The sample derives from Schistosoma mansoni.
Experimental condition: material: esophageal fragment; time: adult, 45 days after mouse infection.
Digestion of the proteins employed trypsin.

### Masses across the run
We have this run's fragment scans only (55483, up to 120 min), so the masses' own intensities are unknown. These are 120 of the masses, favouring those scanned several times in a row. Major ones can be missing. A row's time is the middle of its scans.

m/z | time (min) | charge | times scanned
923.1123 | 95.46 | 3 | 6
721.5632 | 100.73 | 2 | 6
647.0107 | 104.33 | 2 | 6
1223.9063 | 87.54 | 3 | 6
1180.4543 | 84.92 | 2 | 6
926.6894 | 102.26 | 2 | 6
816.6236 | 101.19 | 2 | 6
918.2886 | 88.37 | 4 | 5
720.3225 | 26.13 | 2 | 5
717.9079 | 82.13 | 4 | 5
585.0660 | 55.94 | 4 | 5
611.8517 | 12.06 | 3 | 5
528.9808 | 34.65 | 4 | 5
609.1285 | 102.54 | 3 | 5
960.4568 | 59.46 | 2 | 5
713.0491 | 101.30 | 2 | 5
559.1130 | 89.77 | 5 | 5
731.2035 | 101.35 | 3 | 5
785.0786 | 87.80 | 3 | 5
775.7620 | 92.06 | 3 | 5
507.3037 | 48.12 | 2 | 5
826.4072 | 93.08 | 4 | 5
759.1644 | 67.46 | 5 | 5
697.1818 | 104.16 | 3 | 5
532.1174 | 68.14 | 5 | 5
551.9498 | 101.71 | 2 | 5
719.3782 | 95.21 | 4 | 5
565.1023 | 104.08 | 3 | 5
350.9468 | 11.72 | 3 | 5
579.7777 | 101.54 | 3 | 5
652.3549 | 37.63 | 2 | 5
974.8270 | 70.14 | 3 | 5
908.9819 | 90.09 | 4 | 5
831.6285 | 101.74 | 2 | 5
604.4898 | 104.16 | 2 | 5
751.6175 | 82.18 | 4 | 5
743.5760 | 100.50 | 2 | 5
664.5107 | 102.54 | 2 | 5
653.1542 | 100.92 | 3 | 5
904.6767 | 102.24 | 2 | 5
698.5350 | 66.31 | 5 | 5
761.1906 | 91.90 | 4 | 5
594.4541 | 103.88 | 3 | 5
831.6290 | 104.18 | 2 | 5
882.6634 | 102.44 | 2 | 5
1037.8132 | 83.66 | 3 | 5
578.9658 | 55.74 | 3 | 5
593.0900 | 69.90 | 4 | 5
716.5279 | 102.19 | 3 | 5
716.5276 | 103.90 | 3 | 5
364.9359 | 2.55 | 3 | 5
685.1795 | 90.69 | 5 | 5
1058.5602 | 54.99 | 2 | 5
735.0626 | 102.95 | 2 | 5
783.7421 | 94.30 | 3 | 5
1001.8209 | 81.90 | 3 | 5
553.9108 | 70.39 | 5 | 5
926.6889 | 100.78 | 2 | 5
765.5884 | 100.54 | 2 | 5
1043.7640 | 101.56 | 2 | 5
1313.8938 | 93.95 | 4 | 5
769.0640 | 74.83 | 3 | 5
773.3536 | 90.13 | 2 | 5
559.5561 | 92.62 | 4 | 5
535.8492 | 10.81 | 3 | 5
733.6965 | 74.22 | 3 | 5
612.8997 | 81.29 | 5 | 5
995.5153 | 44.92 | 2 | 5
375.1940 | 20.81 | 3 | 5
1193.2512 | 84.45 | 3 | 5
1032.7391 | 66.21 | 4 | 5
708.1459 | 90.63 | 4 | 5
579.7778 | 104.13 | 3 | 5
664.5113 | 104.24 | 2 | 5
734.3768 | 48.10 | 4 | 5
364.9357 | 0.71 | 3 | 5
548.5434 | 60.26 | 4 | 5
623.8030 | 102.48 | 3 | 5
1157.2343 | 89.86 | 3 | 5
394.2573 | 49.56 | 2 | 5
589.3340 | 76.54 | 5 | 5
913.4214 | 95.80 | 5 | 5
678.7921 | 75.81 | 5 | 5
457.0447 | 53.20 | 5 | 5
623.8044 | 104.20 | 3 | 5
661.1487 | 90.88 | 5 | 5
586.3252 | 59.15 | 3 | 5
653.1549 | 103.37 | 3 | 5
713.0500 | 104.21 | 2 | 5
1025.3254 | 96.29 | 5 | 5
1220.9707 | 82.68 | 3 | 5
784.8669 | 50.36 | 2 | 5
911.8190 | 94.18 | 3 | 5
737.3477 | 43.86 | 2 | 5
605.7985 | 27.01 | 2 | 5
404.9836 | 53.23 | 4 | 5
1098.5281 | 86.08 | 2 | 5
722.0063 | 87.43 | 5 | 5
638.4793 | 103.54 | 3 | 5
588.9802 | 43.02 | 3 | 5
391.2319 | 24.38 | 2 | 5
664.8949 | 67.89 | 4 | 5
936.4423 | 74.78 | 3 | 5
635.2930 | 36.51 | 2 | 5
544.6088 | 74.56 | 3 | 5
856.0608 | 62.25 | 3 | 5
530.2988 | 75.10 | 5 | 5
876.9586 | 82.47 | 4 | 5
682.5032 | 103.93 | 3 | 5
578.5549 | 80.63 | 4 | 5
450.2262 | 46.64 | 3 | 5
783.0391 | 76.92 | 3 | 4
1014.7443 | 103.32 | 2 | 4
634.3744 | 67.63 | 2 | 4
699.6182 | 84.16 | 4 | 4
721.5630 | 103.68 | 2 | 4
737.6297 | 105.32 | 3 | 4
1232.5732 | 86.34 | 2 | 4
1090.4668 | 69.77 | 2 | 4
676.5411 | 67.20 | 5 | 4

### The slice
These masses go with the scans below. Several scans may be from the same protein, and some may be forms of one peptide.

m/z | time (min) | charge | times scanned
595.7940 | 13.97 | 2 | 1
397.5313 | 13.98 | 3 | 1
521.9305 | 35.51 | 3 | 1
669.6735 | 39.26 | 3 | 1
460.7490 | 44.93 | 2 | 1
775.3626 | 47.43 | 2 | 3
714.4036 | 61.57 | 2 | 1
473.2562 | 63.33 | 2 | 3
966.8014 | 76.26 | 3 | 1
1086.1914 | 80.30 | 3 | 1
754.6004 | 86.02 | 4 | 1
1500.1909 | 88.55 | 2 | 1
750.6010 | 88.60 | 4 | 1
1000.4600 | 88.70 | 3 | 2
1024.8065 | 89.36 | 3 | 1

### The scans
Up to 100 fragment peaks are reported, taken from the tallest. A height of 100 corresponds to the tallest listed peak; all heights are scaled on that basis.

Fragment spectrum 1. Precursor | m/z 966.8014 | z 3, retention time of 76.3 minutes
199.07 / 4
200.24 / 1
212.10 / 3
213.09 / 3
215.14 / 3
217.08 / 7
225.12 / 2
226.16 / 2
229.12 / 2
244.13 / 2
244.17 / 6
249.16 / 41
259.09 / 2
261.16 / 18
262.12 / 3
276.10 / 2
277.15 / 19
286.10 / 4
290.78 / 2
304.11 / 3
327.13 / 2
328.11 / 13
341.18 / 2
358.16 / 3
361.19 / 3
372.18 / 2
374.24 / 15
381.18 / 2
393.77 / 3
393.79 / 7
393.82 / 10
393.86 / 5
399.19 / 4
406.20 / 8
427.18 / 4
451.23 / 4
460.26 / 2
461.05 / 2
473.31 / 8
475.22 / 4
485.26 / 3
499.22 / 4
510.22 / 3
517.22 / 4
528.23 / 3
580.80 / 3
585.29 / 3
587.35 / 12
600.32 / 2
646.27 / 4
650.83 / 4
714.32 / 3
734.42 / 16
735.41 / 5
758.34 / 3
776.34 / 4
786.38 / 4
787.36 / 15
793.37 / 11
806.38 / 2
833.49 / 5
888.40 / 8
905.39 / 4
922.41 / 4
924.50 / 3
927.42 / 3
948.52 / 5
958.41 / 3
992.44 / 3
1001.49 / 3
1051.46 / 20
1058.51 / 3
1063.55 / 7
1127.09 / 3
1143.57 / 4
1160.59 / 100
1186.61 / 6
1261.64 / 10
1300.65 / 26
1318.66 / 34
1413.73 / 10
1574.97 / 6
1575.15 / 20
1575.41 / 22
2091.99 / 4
Sequences that fit:
- YLESSNVEELSSELGTPN[+0.9840]DVFNVINK - confident
From: Putative fatty acid binding protein (G4VCN1)
Peak annotations:
| m/z | ion |
|---|---|
| 199.07 | ES-H2O internal |
| 213.09 | PN[+0.9840] internal |
| 217.08 | ES internal |
| 229.12 | VE internal |
| 244.13 | y2-NH3 |
| 249.16 | a2 |
| 259.09 | EE internal |
| 261.16 | y2 |
| 262.12 | FN internal |
| 277.15 | b2 |
| 286.10 | ESS-H2O internal |
| 304.11 | ESS internal |
| 328.11 | PN[+0.9840]D internal |
| 361.19 | VFN internal |
| 372.18 | EEL internal |
| 374.24 | y3 |
| 406.20 | b3 |
| 427.18 | PN[+0.9840]DV internal |
| 460.26 | VFNV internal |
| 473.31 | y4 |
| 475.22 | b4-H2O |
| 580.80 | y10²⁺ |
| 587.35 | y5 |
| 650.83 | y12-H2O²⁺ |
| 734.42 | y6 |
| 776.34 | b7-NH3 |
| 793.37 | b7 |
| 833.49 | y7 |
| 905.39 | b8-NH3 |
| 922.41 | b8 |
| 948.52 | y8 |
| 1051.46 | b9 |
| 1063.55 | y9 |
| 1143.57 | y10-NH3 |
| 1160.59 | y10 |
| 1261.64 | y11 |
| 1300.65 | y12-H2O |
| 1318.66 | y12 |
| 1413.73 | y13-H2O |

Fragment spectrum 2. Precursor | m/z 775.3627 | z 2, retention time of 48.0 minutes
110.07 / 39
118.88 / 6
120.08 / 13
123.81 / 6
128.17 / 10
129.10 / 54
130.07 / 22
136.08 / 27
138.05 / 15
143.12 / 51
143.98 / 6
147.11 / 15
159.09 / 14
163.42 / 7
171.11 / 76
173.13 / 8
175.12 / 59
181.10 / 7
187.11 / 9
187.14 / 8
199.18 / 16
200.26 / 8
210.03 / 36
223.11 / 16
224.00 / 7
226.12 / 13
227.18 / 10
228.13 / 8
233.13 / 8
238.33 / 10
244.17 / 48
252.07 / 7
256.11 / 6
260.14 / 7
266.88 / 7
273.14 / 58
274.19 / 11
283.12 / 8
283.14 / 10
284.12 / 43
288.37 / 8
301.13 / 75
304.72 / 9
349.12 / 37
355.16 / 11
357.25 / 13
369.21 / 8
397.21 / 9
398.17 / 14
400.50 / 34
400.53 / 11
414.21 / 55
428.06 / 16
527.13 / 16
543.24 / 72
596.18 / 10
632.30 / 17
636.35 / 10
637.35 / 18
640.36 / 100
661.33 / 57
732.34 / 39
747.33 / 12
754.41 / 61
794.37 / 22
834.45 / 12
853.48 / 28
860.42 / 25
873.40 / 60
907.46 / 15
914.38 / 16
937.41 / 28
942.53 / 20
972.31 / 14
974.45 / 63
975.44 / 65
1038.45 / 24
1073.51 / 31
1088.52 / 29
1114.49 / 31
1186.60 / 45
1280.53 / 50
Sequences that fit:
- SNM[+15.9949]IIDLDDNEVR - fairly confident
From: Putative fatty acid binding protein (G4VCN1)
Peak annotations:
| m/z | ion |
|---|---|
| 175.12 | y1 |
| 274.19 | y2 |
| 349.12 | b3 |
| 632.30 | y5 |
| 747.33 | y6 |
| 860.42 | y7 |
| 975.44 | y8 |
| 1088.52 | y9 |

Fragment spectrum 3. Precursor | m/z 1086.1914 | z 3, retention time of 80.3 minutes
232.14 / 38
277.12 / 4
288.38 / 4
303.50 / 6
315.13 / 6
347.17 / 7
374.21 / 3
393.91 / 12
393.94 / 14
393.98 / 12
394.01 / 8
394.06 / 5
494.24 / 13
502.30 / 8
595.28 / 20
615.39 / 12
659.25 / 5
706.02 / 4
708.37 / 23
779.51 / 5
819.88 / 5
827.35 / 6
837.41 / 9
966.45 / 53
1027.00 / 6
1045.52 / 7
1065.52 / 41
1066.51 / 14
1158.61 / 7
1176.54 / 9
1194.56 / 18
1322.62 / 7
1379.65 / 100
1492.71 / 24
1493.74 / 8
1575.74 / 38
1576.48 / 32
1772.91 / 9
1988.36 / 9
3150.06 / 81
Sequences that fit:
- IKM[+15.9949]IIGDEELDQSFELGQEVEELTFDGR - confident
From: Putative fatty acid binding protein (G4VCN1)
Peak annotations:
| m/z | ion |
|---|---|
| 232.14 | y2 |
| 277.12 | FE internal |
| 315.13 | GQE internal |
| 347.17 | y3 |
| 374.21 | M[+15.9949]II internal |
| 494.24 | y4 |
| 502.30 | b4 |
| 595.28 | y5 |
| 615.39 | b5 |
| 708.37 | y6 |
| 837.41 | y7 |
| 966.45 | y8 |
| 1045.52 | b9 |
| 1065.52 | y9 |
| 1158.61 | b10 |
| 1176.54 | y10-H2O |
| 1194.56 | y10 |
| 1322.62 | y11 |
| 1379.65 | y12 |
| 1492.71 | y13 |

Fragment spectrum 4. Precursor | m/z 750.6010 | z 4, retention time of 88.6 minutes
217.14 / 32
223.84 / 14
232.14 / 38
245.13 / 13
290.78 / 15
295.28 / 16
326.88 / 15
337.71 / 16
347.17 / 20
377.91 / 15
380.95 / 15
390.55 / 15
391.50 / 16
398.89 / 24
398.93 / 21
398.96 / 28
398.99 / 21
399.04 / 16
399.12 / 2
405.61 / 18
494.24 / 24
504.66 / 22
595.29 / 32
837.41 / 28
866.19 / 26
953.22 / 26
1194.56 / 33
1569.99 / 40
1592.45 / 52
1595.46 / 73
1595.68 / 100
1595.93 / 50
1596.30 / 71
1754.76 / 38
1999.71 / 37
Compared with scan 3, the neutral mass is about 257.18 Da lighter. Shared peaks include scan 3's y2, y3, y4, y5, y7 and y10. Shifted by that mass: scan 3's b4 to 245.13 (b2 here).
Sequences that fit:
- MIIGDEELDQSFELGQEVEELTFDGR - fairly confident
From: Putative fatty acid binding protein (G4VCN1)
Peak annotations:
| m/z | ion |
|---|---|
| 217.14 | a2 |
| 232.14 | y2 |
| 245.13 | b2 |
| 347.17 | y3 |
| 494.24 | y4 |
| 595.29 | y5 |
| 837.41 | y7 |
| 1194.56 | y10 |

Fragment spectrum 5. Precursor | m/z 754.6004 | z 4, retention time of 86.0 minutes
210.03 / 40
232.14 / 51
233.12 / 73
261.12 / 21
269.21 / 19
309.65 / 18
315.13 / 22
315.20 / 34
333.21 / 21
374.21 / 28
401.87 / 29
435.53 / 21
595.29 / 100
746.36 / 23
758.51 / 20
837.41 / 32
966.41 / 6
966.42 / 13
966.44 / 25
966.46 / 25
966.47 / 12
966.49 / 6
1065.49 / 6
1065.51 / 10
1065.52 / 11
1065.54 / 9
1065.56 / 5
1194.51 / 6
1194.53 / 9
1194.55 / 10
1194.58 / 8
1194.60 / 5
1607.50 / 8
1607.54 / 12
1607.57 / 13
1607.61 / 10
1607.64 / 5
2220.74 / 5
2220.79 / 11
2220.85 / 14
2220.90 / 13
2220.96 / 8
Compared with scan 4, the neutral mass is about 16.00 Da heavier. Recurring here: that scan's y2, y5, y7 and y10. Moved by the same mass: scan 4's b2 to 261.12.
Sequences that fit:
- M[+15.9949]IIGDEELDQSFELGQEVEELTFDGR - fairly confident
From: Putative fatty acid binding protein (G4VCN1)
Peak annotations:
| m/z | ion |
|---|---|
| 232.14 | y2 |
| 261.12 | b2 |
| 315.13 | GQE internal |
| 374.21 | b3 |
| 595.29 | y5 |
| 837.41 | y7 |
| 966.46 | y8 |
| 1065.52 | y9 |
| 1194.55 | y10 |

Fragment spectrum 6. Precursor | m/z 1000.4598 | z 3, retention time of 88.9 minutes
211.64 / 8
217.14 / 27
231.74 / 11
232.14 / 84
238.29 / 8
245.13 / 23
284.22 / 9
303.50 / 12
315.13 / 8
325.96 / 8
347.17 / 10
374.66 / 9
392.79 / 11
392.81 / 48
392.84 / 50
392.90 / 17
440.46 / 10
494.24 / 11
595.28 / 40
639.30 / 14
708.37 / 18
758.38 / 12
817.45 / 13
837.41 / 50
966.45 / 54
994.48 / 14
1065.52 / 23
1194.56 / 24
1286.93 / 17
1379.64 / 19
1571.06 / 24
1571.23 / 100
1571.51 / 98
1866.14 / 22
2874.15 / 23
The same neutral mass as scan 4, in a different charge state and at about the same time. The peaks in common include that scan's b2, y2, y3, y4, y5, y7 and y10.
Sequences that fit:
- MIIGDEELDQSFELGQEVEELTFDGR - fairly confident
From: Putative fatty acid binding protein (G4VCN1)
Peak annotations:
| m/z | ion |
|---|---|
| 217.14 | a2 |
| 232.14 | y2 |
| 245.13 | b2 |
| 315.13 | GQE internal |
| 347.17 | y3 |
| 494.24 | y4 |
| 595.28 | y5 |
| 708.37 | y6 |
| 837.41 | y7 |
| 966.45 | y8 |
| 1065.52 | y9 |
| 1194.56 | y10 |
| 1379.64 | y12 |

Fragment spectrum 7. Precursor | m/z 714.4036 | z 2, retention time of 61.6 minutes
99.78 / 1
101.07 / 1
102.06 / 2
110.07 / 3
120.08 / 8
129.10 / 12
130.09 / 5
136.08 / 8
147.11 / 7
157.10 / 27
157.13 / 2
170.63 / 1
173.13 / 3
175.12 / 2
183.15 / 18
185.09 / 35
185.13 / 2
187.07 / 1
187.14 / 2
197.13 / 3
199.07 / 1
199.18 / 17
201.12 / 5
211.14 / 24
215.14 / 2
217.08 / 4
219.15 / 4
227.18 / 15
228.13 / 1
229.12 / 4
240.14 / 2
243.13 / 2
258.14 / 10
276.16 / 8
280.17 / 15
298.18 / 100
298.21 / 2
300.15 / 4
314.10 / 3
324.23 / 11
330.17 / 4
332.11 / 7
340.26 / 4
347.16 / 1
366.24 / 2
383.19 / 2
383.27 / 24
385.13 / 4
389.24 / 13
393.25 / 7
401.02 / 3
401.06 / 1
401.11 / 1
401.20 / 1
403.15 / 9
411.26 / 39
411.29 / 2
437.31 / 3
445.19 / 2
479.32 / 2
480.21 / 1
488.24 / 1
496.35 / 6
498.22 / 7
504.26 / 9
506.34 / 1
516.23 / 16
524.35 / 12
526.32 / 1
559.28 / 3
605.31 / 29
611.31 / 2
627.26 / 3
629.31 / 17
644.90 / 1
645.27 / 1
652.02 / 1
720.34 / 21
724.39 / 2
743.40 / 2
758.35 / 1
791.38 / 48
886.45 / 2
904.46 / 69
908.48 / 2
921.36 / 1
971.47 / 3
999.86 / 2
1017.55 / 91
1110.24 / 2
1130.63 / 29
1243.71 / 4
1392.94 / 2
Sequences that fit:
- SPLIILADTDIEK - leaning
Peak annotations:
| m/z | ion |
|---|---|
| 102.06 | Imm-E |
| 129.10 | y1-H2O |
| 130.09 | y1-NH3 |
| 147.11 | y1 |
| 157.10 | a2 |
| 157.13 | LA-CO internal |
| 183.15 | PL-CO internal |
| 185.09 | b2 |
| 185.13 | LA internal |
| 187.07 | AD internal |
| 199.07 | DT-H2O internal |
| 199.18 | LI-CO internal |
| 201.12 | DI-CO internal |
| 211.14 | PL internal |
| 215.14 | IE-CO internal |
| 217.08 | DT internal |
| 227.18 | LI internal |
| 229.12 | DI internal |
| 243.13 | IE internal |
| 258.14 | y2-H2O |
| 276.16 | y2 |
| 280.17 | b3-H2O |
| 298.18 | b3 |
| 298.21 | ILA internal |
| 300.15 | LAD internal |
| 314.10 | DTD-H2O internal |
| 324.23 | PLI internal |
| 330.17 | TDI internal |
| 332.11 | DTD internal |
| 340.26 | LII internal |
| 383.27 | a4 |
| 389.24 | y3 |
| 393.25 | b4-H2O |
| 401.20 | LADT internal |
| 403.15 | ADTD internal |
| 411.26 | b4 |
| 437.31 | PLII internal |
| 445.19 | DTDI internal |
| 496.35 | a5 |
| 504.26 | y4 |
| 506.34 | b5-H2O |
| 524.35 | b5 |
| 605.31 | y5 |
| 720.34 | y6 |
| 791.38 | y7 |
| 886.45 | y8-H2O |
| 904.46 | y8 |
| 1017.55 | y9 |
| 1130.63 | y10 |
| 1243.71 | y11 |

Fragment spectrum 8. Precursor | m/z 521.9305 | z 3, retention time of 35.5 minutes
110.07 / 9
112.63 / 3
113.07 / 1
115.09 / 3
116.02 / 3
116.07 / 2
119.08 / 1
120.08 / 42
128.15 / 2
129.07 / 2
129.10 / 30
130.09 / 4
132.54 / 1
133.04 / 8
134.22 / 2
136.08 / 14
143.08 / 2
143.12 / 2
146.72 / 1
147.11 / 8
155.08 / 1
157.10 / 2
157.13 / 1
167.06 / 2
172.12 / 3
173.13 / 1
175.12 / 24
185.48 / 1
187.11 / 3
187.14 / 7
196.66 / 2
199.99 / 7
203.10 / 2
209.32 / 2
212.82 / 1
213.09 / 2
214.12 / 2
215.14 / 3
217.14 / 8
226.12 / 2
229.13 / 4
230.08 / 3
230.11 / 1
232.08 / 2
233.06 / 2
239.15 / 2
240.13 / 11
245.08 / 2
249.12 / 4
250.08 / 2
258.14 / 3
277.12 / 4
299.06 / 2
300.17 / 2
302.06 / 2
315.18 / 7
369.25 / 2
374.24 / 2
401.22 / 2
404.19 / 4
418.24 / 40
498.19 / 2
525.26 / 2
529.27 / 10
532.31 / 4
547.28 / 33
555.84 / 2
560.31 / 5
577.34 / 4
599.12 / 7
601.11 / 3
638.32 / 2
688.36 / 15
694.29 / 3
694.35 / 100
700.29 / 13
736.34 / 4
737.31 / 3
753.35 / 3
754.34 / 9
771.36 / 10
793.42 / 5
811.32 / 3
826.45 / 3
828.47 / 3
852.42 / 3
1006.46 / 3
Sequences that fit:
- QKEGVNDVFETAAR - fairly confident
From: Putative rho GTPase (G4VAJ6)
Peak annotations:
| m/z | ion |
|---|---|
| 115.09 | AA-CO internal |
| 120.08 | b2-H2O²⁺ |
| 129.10 | GV-CO internal |
| 143.08 | AA internal |
| 157.10 | GV internal |
| 175.12 | y1 |
| 214.12 | VN internal |
| 229.13 | y2-NH3 |
| 230.08 | ND internal |
| 239.15 | b2-H2O |
| 240.13 | b2-NH3 |
| 249.12 | FE-CO internal |
| 258.14 | KE internal |
| 277.12 | FE internal |
| 300.17 | y3-NH3 |
| 401.22 | y4-NH3 |
| 418.24 | y4 |
| 525.26 | b5-NH3 |
| 529.27 | y5-H2O |
| 547.28 | y5 |
| 638.32 | b6-H2O |
| 694.35 | y6 |
| 753.35 | b7-H2O |
| 754.34 | b7-NH3 |
| 771.36 | b7 |
| 793.42 | y7 |
| 852.42 | b8-H2O |

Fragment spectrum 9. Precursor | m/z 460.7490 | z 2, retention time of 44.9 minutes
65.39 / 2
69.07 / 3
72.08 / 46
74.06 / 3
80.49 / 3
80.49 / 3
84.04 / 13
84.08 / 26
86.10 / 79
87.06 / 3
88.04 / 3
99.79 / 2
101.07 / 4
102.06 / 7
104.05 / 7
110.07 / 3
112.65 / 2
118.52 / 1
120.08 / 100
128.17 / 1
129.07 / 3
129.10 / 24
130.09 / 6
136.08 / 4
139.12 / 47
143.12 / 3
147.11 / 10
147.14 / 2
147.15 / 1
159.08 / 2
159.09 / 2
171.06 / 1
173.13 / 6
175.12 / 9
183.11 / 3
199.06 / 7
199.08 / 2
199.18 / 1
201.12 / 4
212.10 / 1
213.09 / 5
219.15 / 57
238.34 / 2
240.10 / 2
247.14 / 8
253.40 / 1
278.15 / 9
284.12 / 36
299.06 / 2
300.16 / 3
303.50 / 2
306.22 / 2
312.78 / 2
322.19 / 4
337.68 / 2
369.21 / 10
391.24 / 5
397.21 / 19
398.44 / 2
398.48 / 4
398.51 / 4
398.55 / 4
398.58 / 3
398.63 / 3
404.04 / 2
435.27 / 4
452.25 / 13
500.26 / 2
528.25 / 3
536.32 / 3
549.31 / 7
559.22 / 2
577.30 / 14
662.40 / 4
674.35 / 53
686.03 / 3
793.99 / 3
Sequences that fit:
- FVPDALMK - confident
From: NAD(P)H-hydrate epimerase (G4V655)
Peak annotations:
| m/z | ion |
|---|---|
| 72.08 | Imm-V |
| 84.08 | Imm-K-NH3 |
| 86.10 | Imm-L/I |
| 88.04 | Imm-D |
| 104.05 | Imm-M |
| 120.08 | Imm-F |
| 129.10 | y1-H2O |
| 130.09 | y1-NH3 |
| 147.11 | y1 |
| 213.09 | PD internal |
| 219.15 | a2 |
| 247.14 | b2 |
| 278.15 | y2 |
| 284.12 | PDA internal |
| 300.16 | DAL internal |
| 337.68 | y6²⁺ |
| 391.24 | y3 |
| 397.21 | PDAL internal |
| 528.25 | PDALM internal |
| 577.30 | y5 |
| 674.35 | y6 |

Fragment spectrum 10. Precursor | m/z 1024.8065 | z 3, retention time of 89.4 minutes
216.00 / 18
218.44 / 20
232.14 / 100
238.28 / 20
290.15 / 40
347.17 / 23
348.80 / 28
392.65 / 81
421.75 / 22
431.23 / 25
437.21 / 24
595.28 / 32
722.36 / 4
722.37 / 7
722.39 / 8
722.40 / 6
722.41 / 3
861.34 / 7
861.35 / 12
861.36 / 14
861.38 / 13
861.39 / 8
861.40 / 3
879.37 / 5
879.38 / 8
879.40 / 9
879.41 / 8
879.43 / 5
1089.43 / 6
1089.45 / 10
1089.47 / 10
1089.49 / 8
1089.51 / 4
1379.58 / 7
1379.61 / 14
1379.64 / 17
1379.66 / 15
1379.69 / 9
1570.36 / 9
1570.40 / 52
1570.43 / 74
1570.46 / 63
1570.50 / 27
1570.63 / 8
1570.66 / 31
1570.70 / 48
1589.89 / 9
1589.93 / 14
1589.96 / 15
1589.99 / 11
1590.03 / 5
Sequences that fit:
- [+57.0215]-M[+15.9949]IIGDEELDQSFELGQEVEELTFDGR - tentative
From: Putative fatty acid binding protein (G4VCN1), if the peptide is right
Peak annotations:
| m/z | ion |
|---|---|
| 232.14 | y2 |
| 290.15 | a2 |
| 347.17 | y3 |
| 431.23 | b3 |
| 595.28 | y5 |
| 861.36 | b7 |
| 1089.47 | b9 |
| 1379.64 | y12 |

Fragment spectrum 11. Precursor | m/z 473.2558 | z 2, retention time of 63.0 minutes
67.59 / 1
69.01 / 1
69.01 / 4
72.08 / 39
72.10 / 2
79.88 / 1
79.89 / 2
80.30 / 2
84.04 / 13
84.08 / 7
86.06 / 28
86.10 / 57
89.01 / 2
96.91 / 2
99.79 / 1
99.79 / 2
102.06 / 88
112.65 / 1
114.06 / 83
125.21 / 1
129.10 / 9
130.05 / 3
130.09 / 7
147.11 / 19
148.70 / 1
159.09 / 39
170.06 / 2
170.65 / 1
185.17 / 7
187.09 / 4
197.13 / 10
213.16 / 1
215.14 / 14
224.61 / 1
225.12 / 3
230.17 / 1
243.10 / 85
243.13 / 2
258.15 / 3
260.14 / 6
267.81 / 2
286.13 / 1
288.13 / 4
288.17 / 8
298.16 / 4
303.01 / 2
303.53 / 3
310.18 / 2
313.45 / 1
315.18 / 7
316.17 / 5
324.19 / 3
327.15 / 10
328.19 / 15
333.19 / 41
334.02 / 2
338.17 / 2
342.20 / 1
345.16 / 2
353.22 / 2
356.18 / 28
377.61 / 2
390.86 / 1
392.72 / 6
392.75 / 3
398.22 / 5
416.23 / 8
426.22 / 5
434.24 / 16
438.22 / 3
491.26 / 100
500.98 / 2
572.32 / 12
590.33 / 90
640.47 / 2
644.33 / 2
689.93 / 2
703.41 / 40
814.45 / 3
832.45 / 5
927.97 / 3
Sequences that fit:
- [+42.0106]-AELVGTWK - confident
From: Putative fatty acid binding protein (G4VCN1)
Peak annotations:
| m/z | ion |
|---|---|
| 72.08 | Imm-V |
| 84.04 | Imm-E-H2O |
| 84.08 | Imm-K-NH3 |
| 86.06 | a1 |
| 86.10 | Imm-L/I |
| 102.06 | Imm-E |
| 114.06 | b1 |
| 129.10 | y1-H2O |
| 130.09 | y1-NH3 |
| 147.11 | y1 |
| 159.09 | Imm-W |
| 185.17 | LV-CO internal |
| 213.16 | LV internal |
| 215.14 | EL-CO internal |
| 225.12 | EL-H2O internal |
| 243.10 | b2 |
| 243.13 | EL internal |
| 258.15 | VGT internal |
| 260.14 | TW-CO internal |
| 288.13 | TW internal |
| 315.18 | y2-H2O |
| 316.17 | y2-NH3 |
| 324.19 | ELV-H2O internal |
| 327.15 | GTW-H2O internal |
| 328.19 | a3 |
| 333.19 | y2 |
| 338.17 | b3-H2O |
| 342.20 | ELV internal |
| 345.16 | GTW internal |
| 356.18 | b3 |
| 416.23 | y3-H2O |
| 434.24 | y3 |
| 491.26 | y4 |
| 572.32 | y5-H2O |
| 590.33 | y5 |
| 703.41 | y6 |
| 814.45 | y7-H2O |
| 832.45 | y7 |

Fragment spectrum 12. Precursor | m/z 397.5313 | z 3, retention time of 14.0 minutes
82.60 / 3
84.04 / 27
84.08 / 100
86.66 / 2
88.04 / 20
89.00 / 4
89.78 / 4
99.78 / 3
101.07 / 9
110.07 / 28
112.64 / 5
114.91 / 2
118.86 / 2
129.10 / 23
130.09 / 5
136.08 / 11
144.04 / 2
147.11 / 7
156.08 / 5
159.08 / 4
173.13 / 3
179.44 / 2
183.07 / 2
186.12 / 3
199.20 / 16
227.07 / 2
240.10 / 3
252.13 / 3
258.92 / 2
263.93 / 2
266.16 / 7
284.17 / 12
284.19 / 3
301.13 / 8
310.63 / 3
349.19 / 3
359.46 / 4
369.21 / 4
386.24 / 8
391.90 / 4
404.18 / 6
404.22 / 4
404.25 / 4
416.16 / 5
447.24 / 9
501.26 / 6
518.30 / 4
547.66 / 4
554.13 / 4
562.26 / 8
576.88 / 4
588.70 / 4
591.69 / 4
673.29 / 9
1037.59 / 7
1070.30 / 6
Sequences that fit:
- KGTVDQDYHK - confident
From: O-acyltransferase (Membrane bound) domain containing protein, putative (G4M1H9)
Peak annotations:
| m/z | ion |
|---|---|
| 84.04 | Imm-Q-NH3 |
| 84.08 | Imm-K-NH3 |
| 88.04 | Imm-D |
| 101.07 | Imm-Q |
| 110.07 | Imm-H |
| 129.10 | y1-H2O |
| 130.09 | y1-NH3 |
| 136.08 | Imm-Y |
| 147.11 | y1 |
| 186.12 | b2 |
| 266.16 | y2-H2O |
| 284.17 | y2 |
| 369.21 | b4-NH3 |
| 386.24 | b4 |
| 416.16 | DYH internal |
| 447.24 | y3 |
| 501.26 | b5 |
| 562.26 | y4 |
| 673.29 | y5-NH3 |

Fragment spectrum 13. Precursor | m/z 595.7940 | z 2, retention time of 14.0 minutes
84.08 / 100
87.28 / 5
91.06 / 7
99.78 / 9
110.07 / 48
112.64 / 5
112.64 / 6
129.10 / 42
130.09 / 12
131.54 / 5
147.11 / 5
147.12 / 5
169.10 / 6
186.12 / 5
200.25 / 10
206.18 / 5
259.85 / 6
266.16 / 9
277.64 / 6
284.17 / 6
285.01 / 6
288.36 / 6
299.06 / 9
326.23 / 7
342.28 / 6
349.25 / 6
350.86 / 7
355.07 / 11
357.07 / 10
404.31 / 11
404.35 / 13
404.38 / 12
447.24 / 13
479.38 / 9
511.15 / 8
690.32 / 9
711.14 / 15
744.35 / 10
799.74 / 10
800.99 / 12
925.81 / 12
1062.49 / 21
The same neutral mass as scan 12, at another charge and at about the same time. Shared peaks include scan 12's b2, y1, y2 and y3.
Sequences that fit:
- KGTVDQDYHK - confident
From: O-acyltransferase (Membrane bound) domain containing protein, putative (G4M1H9)
Peak annotations:
| m/z | ion |
|---|---|
| 84.08 | Imm-K-NH3 |
| 110.07 | Imm-H |
| 129.10 | y1-H2O |
| 130.09 | y1-NH3 |
| 147.11 | y1 |
| 169.10 | b2-NH3 |
| 186.12 | b2 |
| 266.16 | y2-H2O |
| 284.17 | y2 |
| 447.24 | y3 |
| 690.32 | y5 |
| 744.35 | b7 |
| 1062.49 | y9 |

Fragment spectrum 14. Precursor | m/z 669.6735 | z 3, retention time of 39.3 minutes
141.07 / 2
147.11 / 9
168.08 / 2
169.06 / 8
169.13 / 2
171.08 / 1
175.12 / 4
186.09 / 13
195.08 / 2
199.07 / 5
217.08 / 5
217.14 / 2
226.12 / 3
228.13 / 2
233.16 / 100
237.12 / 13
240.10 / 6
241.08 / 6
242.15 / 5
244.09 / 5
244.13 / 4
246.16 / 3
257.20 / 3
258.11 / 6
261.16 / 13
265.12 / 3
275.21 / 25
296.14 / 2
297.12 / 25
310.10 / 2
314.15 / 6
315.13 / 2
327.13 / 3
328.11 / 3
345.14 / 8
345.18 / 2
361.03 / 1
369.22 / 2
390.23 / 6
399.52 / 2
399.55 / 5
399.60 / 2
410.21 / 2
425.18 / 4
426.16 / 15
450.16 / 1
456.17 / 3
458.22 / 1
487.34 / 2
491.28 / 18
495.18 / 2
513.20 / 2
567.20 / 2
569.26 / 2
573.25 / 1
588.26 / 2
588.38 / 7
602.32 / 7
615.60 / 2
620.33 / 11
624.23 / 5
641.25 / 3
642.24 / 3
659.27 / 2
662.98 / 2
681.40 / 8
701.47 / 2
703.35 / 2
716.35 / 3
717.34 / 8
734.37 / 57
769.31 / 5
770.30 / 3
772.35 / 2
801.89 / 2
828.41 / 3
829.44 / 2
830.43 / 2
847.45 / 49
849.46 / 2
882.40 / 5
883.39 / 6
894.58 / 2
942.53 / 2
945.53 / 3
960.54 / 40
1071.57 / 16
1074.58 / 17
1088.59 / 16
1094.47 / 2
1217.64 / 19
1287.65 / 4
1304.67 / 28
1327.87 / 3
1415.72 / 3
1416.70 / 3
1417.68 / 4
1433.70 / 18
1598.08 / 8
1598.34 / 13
Sequences that fit:
- FIQGQESEQLLNETDKK - confident
From: O-acyltransferase (Membrane bound) domain containing protein, putative (G4M1H9)
Peak annotations:
| m/z | ion |
|---|---|
| 147.11 | y1 |
| 186.09 | QG internal |
| 199.07 | ES-H2O internal |
| 217.08 | ES internal |
| 228.13 | LN internal |
| 233.16 | a2 |
| 240.10 | QE-H2O internal |
| 242.15 | IQ internal |
| 244.09 | NE internal |
| 244.13 | DK internal |
| 257.20 | y2-H2O |
| 258.11 | QE internal |
| 261.16 | b2 |
| 275.21 | y2 |
| 297.12 | GQE-H2O internal |
| 314.15 | QGQ internal |
| 315.13 | GQE internal |
| 327.13 | QES-H2O internal |
| 345.14 | QES internal |
| 345.18 | TDK internal |
| 390.23 | y3 |
| 458.22 | SEQL internal |
| 491.28 | y4 |
| 602.32 | y5-H2O |
| 620.33 | y5 |
| 703.35 | b6 |
| 716.35 | y6-H2O |
| 717.34 | y6-NH3 |
| 734.37 | y6 |
| 829.44 | y7-H2O |
| 830.43 | y7-NH3 |
| 847.45 | y7 |
| 942.53 | y8-H2O |
| 960.54 | y8 |
| 1071.57 | y9-NH3 |
| 1088.59 | y9 |
| 1217.64 | y10 |
| 1287.65 | y11-NH3 |
| 1304.67 | y11 |
| 1416.70 | y12-NH3 |
| 1433.70 | y12 |

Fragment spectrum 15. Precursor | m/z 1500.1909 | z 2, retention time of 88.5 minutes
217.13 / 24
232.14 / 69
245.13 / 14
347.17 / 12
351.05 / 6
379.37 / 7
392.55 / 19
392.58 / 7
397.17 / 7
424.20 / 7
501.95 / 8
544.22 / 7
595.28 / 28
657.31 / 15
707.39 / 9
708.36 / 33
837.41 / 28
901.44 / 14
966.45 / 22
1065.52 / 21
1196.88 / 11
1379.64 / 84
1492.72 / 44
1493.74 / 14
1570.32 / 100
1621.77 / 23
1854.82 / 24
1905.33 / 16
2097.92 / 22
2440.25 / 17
The same neutral mass as scan 4, at another charge and at about the same time. The peaks in common include that scan's b2, y2, y3, y5 and y7.
Sequences that fit:
- MIIGDEELDQSFELGQEVEELTFDGR - fairly confident
From: Putative fatty acid binding protein (G4VCN1)
Peak annotations:
| m/z | ion |
|---|---|
| 217.13 | a2 |
| 232.14 | y2 |
| 245.13 | b2 |
| 347.17 | y3 |
| 595.28 | y5 |
| 708.36 | y6 |
| 837.41 | y7 |
| 901.44 | b8 |
| 966.45 | y8 |
| 1065.52 | y9 |
| 1379.64 | y12 |
| 1492.72 | y13 |
| 1621.77 | y14 |

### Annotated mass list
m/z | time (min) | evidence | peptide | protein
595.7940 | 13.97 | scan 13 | KGTVDQDYHK | O-acyltransferase (Membrane bound) domain containing protein, putative (G4M1H9)
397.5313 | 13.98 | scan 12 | KGTVDQDYHK | O-acyltransferase (Membrane bound) domain containing protein, putative (G4M1H9)
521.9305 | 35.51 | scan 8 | QKEGVNDVFETAAR | Putative rho GTPase (G4VAJ6)
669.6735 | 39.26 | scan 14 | FIQGQESEQLLNETDKK | O-acyltransferase (Membrane bound) domain containing protein, putative (G4M1H9)
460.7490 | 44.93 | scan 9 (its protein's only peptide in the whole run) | FVPDALMK | NAD(P)H-hydrate epimerase (G4V655) (rests on one peptide)
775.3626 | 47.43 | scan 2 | SNM[+15.9949]IIDLDDNEVR | Putative fatty acid binding protein (G4VCN1)
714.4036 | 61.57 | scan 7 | SPLIILADTDIEK (uncertain) | -
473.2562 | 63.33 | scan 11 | [+42.0106]-AELVGTWK | Putative fatty acid binding protein (G4VCN1)
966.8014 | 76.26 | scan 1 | YLESSNVEELSSELGTPN[+0.9840]DVFNVINK | Putative fatty acid binding protein (G4VCN1)
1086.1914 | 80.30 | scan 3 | IKM[+15.9949]IIGDEELDQSFELGQEVEELTFDGR | Putative fatty acid binding protein (G4VCN1)
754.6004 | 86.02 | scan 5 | M[+15.9949]IIGDEELDQSFELGQEVEELTFDGR | Putative fatty acid binding protein (G4VCN1)
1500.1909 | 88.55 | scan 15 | MIIGDEELDQSFELGQEVEELTFDGR | Putative fatty acid binding protein (G4VCN1)
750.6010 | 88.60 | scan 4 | MIIGDEELDQSFELGQEVEELTFDGR | Putative fatty acid binding protein (G4VCN1)
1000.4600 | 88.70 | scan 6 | MIIGDEELDQSFELGQEVEELTFDGR | Putative fatty acid binding protein (G4VCN1)
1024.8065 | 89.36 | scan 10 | [+57.0215]-M[+15.9949]IIGDEELDQSFELGQEVEELTFDGR (only a guess) | Putative fatty acid binding protein (G4VCN1), if the peptide is right

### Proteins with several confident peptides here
- Scans 1, 2, 3, 4, 5, 6, 11 and 15: 5 peptides of Putative fatty acid binding protein (G4VCN1). These scans cover residues 2-35 and 38-78 of its 132 residues. Scan 10 may belong here too.
- Scans 12, 13 and 14: 2 peptides of O-acyltransferase (Membrane bound) domain containing protein, putative (G4M1H9). These scans cover residues 142-151 and 188-204 of its 460 residues.